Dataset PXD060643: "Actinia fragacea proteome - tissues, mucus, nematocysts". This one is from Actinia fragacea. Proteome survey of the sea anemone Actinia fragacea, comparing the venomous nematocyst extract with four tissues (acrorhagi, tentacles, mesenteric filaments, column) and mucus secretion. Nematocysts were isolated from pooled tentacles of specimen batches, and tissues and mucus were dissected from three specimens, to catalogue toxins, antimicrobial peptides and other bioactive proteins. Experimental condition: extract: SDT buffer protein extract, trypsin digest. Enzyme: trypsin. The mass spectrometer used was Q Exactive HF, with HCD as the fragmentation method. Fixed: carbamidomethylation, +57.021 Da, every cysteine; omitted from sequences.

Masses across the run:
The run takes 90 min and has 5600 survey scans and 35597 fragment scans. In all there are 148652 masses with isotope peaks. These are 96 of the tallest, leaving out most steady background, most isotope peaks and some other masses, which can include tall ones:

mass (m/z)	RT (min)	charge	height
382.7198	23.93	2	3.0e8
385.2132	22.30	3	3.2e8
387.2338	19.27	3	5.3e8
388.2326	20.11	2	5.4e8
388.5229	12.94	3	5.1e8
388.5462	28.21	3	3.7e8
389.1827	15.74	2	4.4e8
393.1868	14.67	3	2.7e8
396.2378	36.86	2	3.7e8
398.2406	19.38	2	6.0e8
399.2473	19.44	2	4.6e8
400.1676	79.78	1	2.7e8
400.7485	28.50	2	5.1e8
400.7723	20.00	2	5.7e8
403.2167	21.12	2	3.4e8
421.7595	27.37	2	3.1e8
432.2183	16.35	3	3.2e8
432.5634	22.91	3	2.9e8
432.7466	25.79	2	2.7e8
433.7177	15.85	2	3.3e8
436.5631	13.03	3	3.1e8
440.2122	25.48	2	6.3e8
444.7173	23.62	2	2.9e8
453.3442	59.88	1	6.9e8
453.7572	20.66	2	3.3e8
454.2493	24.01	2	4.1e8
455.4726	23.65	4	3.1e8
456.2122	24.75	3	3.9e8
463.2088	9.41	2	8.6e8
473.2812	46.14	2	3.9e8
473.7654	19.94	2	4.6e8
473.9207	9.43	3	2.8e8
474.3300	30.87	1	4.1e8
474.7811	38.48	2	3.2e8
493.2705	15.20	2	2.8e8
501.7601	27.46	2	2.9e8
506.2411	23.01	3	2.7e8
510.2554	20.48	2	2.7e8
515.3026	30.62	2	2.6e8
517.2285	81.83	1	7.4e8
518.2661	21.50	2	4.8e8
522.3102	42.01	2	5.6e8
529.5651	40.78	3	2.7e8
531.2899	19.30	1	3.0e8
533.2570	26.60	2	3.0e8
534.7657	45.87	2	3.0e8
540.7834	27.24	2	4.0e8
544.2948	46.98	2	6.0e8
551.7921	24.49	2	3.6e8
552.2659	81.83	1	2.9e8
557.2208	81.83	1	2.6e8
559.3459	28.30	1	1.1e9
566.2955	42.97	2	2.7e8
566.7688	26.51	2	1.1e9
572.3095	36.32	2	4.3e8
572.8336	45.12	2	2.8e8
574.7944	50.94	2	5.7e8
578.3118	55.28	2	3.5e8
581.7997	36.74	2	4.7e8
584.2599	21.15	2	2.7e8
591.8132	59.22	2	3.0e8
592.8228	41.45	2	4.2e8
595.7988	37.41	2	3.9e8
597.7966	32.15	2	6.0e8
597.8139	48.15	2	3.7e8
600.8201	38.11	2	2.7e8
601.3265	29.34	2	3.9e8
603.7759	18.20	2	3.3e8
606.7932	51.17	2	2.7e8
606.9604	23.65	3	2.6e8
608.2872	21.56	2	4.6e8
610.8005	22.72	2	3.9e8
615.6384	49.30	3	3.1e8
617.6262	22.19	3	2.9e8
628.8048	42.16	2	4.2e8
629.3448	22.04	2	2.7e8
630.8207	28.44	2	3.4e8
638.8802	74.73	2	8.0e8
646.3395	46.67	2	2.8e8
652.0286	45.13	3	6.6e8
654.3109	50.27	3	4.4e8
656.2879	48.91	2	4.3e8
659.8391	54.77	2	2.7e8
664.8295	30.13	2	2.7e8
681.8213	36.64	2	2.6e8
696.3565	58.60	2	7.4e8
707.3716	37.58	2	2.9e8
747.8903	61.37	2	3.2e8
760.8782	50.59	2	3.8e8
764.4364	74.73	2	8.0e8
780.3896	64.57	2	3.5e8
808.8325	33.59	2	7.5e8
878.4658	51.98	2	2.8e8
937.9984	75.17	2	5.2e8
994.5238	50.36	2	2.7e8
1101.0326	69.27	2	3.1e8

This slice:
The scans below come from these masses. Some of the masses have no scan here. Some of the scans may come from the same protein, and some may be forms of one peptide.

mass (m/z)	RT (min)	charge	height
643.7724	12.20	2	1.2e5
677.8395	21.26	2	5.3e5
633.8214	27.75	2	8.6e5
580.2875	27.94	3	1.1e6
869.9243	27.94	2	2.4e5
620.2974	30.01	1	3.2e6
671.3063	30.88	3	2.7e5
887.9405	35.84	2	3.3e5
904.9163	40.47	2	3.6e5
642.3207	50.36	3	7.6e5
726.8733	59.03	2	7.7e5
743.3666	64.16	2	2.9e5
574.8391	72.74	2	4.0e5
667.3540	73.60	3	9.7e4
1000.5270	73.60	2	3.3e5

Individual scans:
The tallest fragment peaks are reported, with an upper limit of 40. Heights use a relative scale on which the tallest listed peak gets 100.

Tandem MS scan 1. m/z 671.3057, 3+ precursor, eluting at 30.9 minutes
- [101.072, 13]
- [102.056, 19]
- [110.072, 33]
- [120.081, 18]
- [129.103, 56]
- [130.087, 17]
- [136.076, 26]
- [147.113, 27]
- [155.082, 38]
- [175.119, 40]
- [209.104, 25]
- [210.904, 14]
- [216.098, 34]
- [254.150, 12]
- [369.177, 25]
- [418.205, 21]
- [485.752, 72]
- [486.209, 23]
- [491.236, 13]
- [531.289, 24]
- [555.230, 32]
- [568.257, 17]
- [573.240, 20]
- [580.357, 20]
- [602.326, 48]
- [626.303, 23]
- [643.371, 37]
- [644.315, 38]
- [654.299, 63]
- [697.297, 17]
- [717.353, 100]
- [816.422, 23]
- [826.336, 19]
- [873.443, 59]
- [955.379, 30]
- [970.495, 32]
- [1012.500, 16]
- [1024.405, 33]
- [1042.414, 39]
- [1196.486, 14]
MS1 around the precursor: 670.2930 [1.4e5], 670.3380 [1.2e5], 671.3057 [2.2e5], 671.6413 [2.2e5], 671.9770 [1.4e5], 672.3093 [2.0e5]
Matched peaks:
y1 +R: 175.12
y3 +QD: 418.21
y4 +I: 531.29
y5 +A: 602.33
y6 +D: 717.35
y7 +V: 816.42
y8 +G: 873.44
y9 +P: 970.50
y9(2+): 485.75
b5: 568.26
b6 +E: 697.30
b7 +E: 826.34
b8 +E: 955.38
b9 +S: 1042.41
b11 +PG: 1196.49
b9-18: 1024.41
int. PG: 155.08
int. PGV: 254.15
int. PGVD: 369.18
immonium Q: 101.07
immonium E: 102.06
immonium H: 110.07
Proposed peptide: VAEHMEEESPGVDAIQDR [99%]
Source protein: Dystrophin-like (LOC116295253, A0A6P8HTY3, Actinia tenebrosa)

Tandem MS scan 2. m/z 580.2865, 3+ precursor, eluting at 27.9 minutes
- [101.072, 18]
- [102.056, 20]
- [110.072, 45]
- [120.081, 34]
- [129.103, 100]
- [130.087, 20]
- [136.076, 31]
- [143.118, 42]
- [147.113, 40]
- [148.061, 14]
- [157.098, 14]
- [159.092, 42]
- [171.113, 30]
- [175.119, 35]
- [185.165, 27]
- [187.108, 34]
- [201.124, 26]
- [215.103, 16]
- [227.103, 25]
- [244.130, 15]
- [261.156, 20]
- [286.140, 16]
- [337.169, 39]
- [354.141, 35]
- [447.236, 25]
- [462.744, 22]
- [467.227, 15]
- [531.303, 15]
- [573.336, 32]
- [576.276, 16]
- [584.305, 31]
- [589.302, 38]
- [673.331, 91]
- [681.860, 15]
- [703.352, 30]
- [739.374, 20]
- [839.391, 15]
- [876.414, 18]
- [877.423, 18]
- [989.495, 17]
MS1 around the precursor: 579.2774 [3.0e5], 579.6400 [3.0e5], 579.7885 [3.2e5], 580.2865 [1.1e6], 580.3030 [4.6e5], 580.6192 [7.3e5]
Matched peaks:
y1 +K: 147.11
y2 +N: 261.16
y3 +W: 447.24
y4 +E: 576.28
y5 +P: 673.33
y5(2+): 337.17
b3 +TDH: 354.14
b4 +I: 467.23
b7 +KDE: 839.39
y1-18: 129.10
y1-17: 130.09
y2-17: 244.13
immonium E: 102.06
immonium H: 110.07
immonium W: 159.09
Proposed peptide: TDHIKDELNPEWNK [99%]
Source protein: Myoferlin-like isoform X1 (LOC116291256, A0A6P8HCV5, Actinia tenebrosa)

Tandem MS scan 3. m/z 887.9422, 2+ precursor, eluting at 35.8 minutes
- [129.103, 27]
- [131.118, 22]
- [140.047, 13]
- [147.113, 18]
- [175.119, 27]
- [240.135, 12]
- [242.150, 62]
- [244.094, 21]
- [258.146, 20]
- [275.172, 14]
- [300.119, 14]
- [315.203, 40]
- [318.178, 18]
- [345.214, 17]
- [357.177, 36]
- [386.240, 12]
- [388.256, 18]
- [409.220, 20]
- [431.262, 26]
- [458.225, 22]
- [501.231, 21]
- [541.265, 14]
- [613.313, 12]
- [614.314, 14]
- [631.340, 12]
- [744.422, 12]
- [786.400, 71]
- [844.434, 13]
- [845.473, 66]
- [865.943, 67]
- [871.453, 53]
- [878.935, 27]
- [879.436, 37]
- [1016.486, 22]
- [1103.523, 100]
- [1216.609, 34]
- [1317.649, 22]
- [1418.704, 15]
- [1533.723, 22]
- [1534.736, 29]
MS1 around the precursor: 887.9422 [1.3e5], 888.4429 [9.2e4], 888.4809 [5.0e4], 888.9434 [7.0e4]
Matched peaks:
y1 +K: 147.11
y3 +GN: 318.18
y4 +I: 431.26
y7 +PEE: 786.40
y9 +TE: 1016.49
y10 +S: 1103.52
y11 +I: 1216.61
y12 +T: 1317.65
y13 +T: 1418.70
y14 +D: 1533.72
b2 +LQ: 242.15
b3 +D: 357.18
b4 +T: 458.23
y1-18: 129.10
b5-18: 541.27
precursor-18(2+): 878.94
int. QD: 244.09
precursor-18(2+) M+1: 879.44
y14 M+1: 1534.74
Proposed peptide: LQDTTISTEPEEIGNK [99%]
Source protein: ubiquitinyl hydrolase 1 (LOC116286741, A0A6P8H1B4, Actinia tenebrosa)

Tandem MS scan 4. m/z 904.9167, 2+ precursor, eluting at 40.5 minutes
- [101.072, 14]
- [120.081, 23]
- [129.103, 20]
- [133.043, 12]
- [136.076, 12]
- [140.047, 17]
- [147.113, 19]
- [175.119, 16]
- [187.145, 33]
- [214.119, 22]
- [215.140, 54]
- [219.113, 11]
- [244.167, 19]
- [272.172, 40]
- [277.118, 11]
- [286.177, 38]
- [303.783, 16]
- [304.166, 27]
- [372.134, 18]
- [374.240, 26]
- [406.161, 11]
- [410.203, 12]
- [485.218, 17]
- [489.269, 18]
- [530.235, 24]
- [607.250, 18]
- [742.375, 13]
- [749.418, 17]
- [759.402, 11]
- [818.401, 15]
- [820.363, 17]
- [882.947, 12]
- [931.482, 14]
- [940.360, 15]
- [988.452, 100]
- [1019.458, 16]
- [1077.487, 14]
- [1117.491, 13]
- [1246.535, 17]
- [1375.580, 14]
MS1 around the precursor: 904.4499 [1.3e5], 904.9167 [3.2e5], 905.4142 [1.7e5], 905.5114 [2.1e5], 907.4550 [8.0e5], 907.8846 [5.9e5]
Matched peaks:
y1 +K: 147.11
y5: 607.25
y10: 1117.49
y11 +E: 1246.54
y12 +E: 1375.58
b2 +TL: 215.14
b3 +A: 286.18
b7: 820.36
b9 +PA: 988.45
y1-18: 129.10
a2: 187.15
int. NV: 214.12
int. AF: 219.11
int. FE: 277.12
int. FEE: 406.16
immonium F: 120.08
immonium C(cam): 133.04
Proposed peptide: TLAFEEQ[Deamidated]PANVNDCAK at M+1 [70%]
Source protein: Uncharacterized protein LOC116307644 (LOC116307644, A0A6P8J2I9, Actinia tenebrosa), if the peptide is right

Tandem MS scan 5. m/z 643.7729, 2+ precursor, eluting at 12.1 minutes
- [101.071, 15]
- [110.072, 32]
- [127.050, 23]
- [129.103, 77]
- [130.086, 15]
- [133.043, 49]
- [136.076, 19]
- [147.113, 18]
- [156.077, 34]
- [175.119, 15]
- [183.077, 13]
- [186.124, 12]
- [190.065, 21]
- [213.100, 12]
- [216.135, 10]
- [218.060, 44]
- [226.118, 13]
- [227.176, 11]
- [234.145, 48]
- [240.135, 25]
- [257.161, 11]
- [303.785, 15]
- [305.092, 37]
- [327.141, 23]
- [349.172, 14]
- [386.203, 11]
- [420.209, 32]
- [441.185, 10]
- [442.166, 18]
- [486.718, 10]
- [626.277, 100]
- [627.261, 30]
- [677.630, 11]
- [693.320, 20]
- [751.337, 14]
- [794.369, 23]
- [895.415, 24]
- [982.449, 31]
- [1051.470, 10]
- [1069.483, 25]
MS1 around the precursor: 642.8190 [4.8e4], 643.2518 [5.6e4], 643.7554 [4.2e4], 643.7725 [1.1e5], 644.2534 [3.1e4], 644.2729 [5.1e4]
Matched peaks:
y1 +K: 147.11
y2 +S: 234.15
y3 +D: 349.17
y4 +A: 420.21
y6 +CI: 693.32
y7 +T: 794.37
y8 +T: 895.42
y9 +S: 982.45
y10 +S: 1069.48
b2 +CG: 218.06
b3 +S: 305.09
y1-18: 129.10
y1-17: 130.09
y2-18: 216.14
y10-18: 1051.47
a1: 133.04
a2: 190.07
Proposed peptide: CGSSTTCIADSK [99%]
Source protein: Low-density lipoprotein receptor-related protein 4-like (LOC116291728, A0A6P8HQ78, Actinia tenebrosa)

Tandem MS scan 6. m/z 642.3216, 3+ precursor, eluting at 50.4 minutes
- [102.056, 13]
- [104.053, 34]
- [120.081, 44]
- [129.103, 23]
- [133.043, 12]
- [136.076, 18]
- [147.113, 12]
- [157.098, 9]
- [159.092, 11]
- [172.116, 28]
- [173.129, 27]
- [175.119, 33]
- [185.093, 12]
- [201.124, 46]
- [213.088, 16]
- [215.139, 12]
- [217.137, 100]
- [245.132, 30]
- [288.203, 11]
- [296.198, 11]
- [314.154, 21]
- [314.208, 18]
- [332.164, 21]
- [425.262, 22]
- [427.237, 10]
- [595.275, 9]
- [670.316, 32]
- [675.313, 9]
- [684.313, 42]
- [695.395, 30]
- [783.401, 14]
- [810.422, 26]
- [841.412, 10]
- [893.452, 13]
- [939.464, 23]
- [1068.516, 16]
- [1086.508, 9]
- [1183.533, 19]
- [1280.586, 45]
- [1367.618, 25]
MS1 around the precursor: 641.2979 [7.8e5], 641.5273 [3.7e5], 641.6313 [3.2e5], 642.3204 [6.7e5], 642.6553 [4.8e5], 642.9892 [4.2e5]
Matched peaks:
y1 +R: 175.12
y2 +I: 288.20
y3 +H: 425.26
y6 +GNV: 695.40
y7 +D: 810.42
y8 +E: 939.46
y9 +E: 1068.52
y10 +D: 1183.53
y11 +P: 1280.59
y12 +S: 1367.62
y12(2+): 684.31
b2 +ML: 245.13
b3 +S: 332.16
y12-18(2+): 675.31
b3-18: 314.15
b4-18: 427.24
a2: 217.14
int. SP-28: 157.10
int. LS-28: 173.13
int. SP: 185.09
int. LS: 201.12
int. PD: 213.09
int. LSL-18: 296.20
int. LSL: 314.21
immonium E: 102.06
immonium M: 104.05
Proposed peptide: MLSLISPDEEDGNVHIR [99%]
Source protein: Myoferlin-like isoform X1 (LOC116291256, A0A6P8HCV5, Actinia tenebrosa)

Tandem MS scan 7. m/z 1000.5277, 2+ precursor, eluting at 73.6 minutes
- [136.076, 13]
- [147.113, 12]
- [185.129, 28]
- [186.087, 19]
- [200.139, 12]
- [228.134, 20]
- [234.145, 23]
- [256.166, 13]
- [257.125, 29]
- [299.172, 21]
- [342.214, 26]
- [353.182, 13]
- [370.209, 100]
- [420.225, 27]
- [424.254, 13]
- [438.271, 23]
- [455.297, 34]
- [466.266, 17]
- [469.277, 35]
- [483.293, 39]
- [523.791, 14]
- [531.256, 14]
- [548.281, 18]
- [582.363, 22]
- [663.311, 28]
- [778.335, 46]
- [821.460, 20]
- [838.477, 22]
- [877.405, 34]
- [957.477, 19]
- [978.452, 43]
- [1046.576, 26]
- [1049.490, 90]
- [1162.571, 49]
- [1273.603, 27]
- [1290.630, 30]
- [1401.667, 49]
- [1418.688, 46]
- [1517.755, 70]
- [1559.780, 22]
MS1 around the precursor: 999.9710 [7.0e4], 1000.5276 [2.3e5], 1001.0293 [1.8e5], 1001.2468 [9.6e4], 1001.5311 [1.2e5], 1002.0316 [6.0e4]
Matched peaks:
y1 +K: 147.11
y2 +S: 234.15
y3 +W: 420.23
y4 +Q: 548.28
y5 +D: 663.31
y6 +D: 778.34
y7 +V: 877.41
y8 +T: 978.45
y9 +A: 1049.49
y10 +L: 1162.57
y11 +Q: 1290.63
y12 +Q: 1418.69
y13 +V: 1517.76
b2 +IA: 185.13
b3 +A: 256.17
b4 +N: 370.21
b5 +I: 483.29
b6 +V: 582.36
b8 +QQ: 838.48
y4-17: 531.26
y11-17: 1273.60
y12-17: 1401.67
b4-17: 353.18
b5-17: 466.27
a4: 342.21
a5: 455.30
int. AN: 186.09
int. NI-28: 200.14
int. NI: 228.13
int. QQ: 257.13
int. ANI: 299.17
int. IVQQ: 469.28
Proposed peptide: IAANIVQQLATVDDQWSK [99%]
Source protein: Dystrophin-like (LOC116295253, A0A6P8HTY3, Actinia tenebrosa)

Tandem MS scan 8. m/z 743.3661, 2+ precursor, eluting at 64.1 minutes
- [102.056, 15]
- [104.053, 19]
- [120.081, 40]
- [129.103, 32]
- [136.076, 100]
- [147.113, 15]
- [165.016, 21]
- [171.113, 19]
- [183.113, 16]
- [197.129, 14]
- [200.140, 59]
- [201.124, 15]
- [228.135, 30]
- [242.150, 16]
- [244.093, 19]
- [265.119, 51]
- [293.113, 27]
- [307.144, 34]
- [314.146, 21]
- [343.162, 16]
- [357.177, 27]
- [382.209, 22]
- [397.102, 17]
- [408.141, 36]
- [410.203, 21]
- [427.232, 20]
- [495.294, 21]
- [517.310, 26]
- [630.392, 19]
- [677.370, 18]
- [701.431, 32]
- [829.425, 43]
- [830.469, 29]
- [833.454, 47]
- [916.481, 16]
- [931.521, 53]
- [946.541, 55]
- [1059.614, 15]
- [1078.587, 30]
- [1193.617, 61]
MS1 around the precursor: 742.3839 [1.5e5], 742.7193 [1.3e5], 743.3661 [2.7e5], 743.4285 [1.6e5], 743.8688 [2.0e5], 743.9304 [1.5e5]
Matched peaks:
y5: 517.31
y6 +L: 630.39
y7 +A: 701.43
y8 +E: 830.47
y9 +T: 931.52
y10 +F: 1078.59
y11 +D: 1193.62
b2 +YE: 293.11
b3 +D: 408.14
a2: 265.12
int. LAG: 242.15
immonium E: 102.06
immonium F: 120.08
immonium Y: 136.08
Proposed peptide: YEDFTEALTLAGR [99%]
Source protein: Dystrophin-like (LOC116295253, A0A6P8HTY3, Actinia tenebrosa)

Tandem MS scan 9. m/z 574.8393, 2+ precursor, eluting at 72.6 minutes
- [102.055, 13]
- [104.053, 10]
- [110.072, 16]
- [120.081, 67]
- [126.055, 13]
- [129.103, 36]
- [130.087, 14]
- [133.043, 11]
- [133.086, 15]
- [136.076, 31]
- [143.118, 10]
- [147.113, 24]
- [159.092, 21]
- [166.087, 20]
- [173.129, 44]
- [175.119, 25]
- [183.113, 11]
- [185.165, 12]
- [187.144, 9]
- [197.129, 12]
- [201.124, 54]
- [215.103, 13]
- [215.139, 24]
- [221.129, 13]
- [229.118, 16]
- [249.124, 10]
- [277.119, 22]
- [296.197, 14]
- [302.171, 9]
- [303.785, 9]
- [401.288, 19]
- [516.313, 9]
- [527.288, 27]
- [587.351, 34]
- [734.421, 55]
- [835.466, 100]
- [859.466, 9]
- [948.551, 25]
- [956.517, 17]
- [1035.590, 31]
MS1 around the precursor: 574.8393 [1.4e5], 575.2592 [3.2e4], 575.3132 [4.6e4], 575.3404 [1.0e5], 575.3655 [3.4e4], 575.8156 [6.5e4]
Matched peaks:
y1 +R: 175.12
y3 +LI: 401.29
y4 +D: 516.31
y5 +A: 587.35
y6 +F: 734.42
y7 +T: 835.47
y8 +I: 948.55
y9 +S: 1035.59
b2 +LS: 201.12
b2-18: 183.11
b3-18: 296.20
a2: 173.13
int. IT-28: 187.14
int. IT-18: 197.13
int. IT: 215.14
int. TF-28: 221.13
int. DL: 229.12
int. TF: 249.12
int. SIT: 302.17
immonium F: 120.08
Proposed peptide: LSITFADLIR [99%]
Source protein: Uncharacterized protein LOC116307644 (LOC116307644, A0A6P8J2I9, Actinia tenebrosa)

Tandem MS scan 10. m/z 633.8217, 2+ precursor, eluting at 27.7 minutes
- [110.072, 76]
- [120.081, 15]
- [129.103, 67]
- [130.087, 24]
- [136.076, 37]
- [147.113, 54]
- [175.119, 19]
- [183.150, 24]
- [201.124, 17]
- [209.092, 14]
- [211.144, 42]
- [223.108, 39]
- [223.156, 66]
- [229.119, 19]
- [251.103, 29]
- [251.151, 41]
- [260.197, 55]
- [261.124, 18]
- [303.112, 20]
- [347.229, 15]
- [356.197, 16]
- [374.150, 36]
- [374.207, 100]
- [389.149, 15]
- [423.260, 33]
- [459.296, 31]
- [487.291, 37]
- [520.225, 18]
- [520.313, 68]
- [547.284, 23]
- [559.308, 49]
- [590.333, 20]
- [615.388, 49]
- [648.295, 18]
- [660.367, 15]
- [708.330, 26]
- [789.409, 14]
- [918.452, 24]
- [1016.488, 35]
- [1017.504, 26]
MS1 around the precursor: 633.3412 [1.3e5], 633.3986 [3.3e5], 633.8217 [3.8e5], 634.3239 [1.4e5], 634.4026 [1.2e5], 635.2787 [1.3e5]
Matched peaks:
y1 +K: 147.11
y2 +I: 260.20
y3 +S: 347.23
y5 +PD: 559.31
y9: 1016.49
b2 +HI: 251.15
b6: 708.33
y1-18: 129.10
y1-17: 130.09
a2: 223.16
immonium H: 110.07
Proposed peptide: HIDLNDPDSIK [99%]
Source protein: Dystrophin-like (LOC116295253, A0A6P8HTY3, Actinia tenebrosa)

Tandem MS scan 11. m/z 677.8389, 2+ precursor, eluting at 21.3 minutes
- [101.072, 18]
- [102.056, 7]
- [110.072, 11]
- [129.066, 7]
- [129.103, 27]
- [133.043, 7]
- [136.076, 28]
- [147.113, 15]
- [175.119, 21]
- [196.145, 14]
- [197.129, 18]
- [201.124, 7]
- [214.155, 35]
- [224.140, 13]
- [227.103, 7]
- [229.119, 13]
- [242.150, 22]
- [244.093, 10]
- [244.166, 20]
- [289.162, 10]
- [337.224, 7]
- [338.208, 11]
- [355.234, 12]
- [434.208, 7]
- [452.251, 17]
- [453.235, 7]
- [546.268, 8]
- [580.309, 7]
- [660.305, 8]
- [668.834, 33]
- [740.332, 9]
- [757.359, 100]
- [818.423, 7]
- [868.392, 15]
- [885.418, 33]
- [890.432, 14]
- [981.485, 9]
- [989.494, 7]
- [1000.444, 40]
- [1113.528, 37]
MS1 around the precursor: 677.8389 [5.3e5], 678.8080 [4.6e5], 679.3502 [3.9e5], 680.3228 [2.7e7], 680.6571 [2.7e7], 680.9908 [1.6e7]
Matched peaks:
y1 +R: 175.12
y2 +N: 289.16
y4 +QE: 546.27
y5 +N: 660.31
y6 +P: 757.36
y7 +Q: 885.42
y8 +D: 1000.44
y9 +L: 1113.53
b2 +QL: 242.15
b3 +L: 355.23
y6-17: 740.33
y7-17: 868.39
y7-18(2+): 434.21
b2-18: 224.14
b3-18: 337.22
b3-17: 338.21
b4-18: 452.25
b4-17: 453.24
b5-18: 580.31
a1: 101.07
a2: 214.16
precursor-18(2+): 668.83
int. LD-28: 201.12
int. LD: 229.12
int. DQ: 244.09
immonium E: 102.06
Proposed peptide: QLLDQPNQENR [99%]
Source protein: Dystrophin-like (LOC116295253, A0A6P8HTY3, Actinia tenebrosa)

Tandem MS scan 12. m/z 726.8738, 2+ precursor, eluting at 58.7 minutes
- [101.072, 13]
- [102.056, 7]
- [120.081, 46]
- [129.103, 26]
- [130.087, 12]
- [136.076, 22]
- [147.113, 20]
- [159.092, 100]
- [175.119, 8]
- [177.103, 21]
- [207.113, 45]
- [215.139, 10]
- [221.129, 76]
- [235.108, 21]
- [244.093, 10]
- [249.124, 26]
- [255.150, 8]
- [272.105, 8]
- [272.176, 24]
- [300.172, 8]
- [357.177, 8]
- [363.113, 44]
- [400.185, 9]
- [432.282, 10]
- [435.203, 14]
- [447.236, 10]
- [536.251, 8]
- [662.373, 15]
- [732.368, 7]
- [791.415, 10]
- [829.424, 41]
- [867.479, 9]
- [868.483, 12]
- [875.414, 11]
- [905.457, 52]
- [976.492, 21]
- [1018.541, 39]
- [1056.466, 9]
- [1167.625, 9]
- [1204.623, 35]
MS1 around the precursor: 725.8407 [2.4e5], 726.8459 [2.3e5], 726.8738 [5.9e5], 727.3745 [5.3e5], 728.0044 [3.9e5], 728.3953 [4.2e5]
Matched peaks:
y1 +K: 147.11
y4 +ATL: 432.28
y6 +TE: 662.37
y7 +E: 791.42
y8 +N: 905.46
y9 +L: 1018.54
y10 +W: 1204.62
b2 +TF: 249.12
b3 +W: 435.20
y1-18: 129.10
y1-17: 130.09
a2: 221.13
int. TL: 215.14
int. NE: 244.09
int. WL-28: 272.18
int. WL: 300.17
int. LNE: 357.18
int. FWL: 447.24
immonium E: 102.06
immonium F: 120.08
immonium W: 159.09
Proposed peptide: TFWLNETEATLK [99%]
Source protein: Dystrophin-like (LOC116295253, A0A6P8HTY3, Actinia tenebrosa)

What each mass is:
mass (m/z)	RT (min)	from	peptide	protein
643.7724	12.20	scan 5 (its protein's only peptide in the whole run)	CGSSTTCIADSK	Low-density lipoprotein receptor-related protein 4-like (A0A6P8HQ78) (rests on one peptide)
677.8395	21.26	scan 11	QLLDQPNQENR	Dystrophin-like (A0A6P8HTY3)
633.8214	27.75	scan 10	HIDLNDPDSIK	Dystrophin-like (A0A6P8HTY3)
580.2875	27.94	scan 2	TDHIKDELNPEWNK	Myoferlin-like isoform X1 (A0A6P8HCV5)
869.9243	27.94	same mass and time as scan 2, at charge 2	TDHIKDELNPEWNK	Myoferlin-like isoform X1 (A0A6P8HCV5)
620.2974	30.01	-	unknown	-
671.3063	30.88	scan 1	VAEHMEEESPGVDAIQDR	Dystrophin-like (A0A6P8HTY3)
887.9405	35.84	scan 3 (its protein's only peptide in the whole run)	LQDTTISTEPEEIGNK	ubiquitinyl hydrolase 1 (A0A6P8H1B4) (rests on one peptide)
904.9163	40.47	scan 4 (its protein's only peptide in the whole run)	TLAFEEQ[Deamidated]PANVNDCAK at M+1 (uncertain)	Uncharacterized protein LOC116307644 (A0A6P8J2I9), if the peptide is right (rests on one peptide)
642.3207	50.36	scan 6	MLSLISPDEEDGNVHIR	Myoferlin-like isoform X1 (A0A6P8HCV5)
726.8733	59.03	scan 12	TFWLNETEATLK	Dystrophin-like (A0A6P8HTY3)
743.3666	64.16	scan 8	YEDFTEALTLAGR	Dystrophin-like (A0A6P8HTY3)
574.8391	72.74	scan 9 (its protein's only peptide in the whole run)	LSITFADLIR	Uncharacterized protein LOC116307644 (A0A6P8J2I9) (rests on one peptide)
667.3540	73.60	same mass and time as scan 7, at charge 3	IAANIVQQLATVDDQWSK	Dystrophin-like (A0A6P8HTY3)
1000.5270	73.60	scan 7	IAANIVQQLATVDDQWSK	Dystrophin-like (A0A6P8HTY3)

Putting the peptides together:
- Scans 1, 7, 8, 10, 11 and 12: 6 peptides of Dystrophin-like (LOC116295253, A0A6P8HTY3, Actinia tenebrosa). These scans cover residues 635-645, 675-692, 732-743, 1577-1589, 3091-3108 and 3766-3776 of its 3862 residues.
- Scans 2 and 6: 2 peptides of Myoferlin-like isoform X1 (LOC116291256, A0A6P8HCV5, Actinia tenebrosa). These scans cover residues 36-49 and 1583-1599 of its 2198 residues.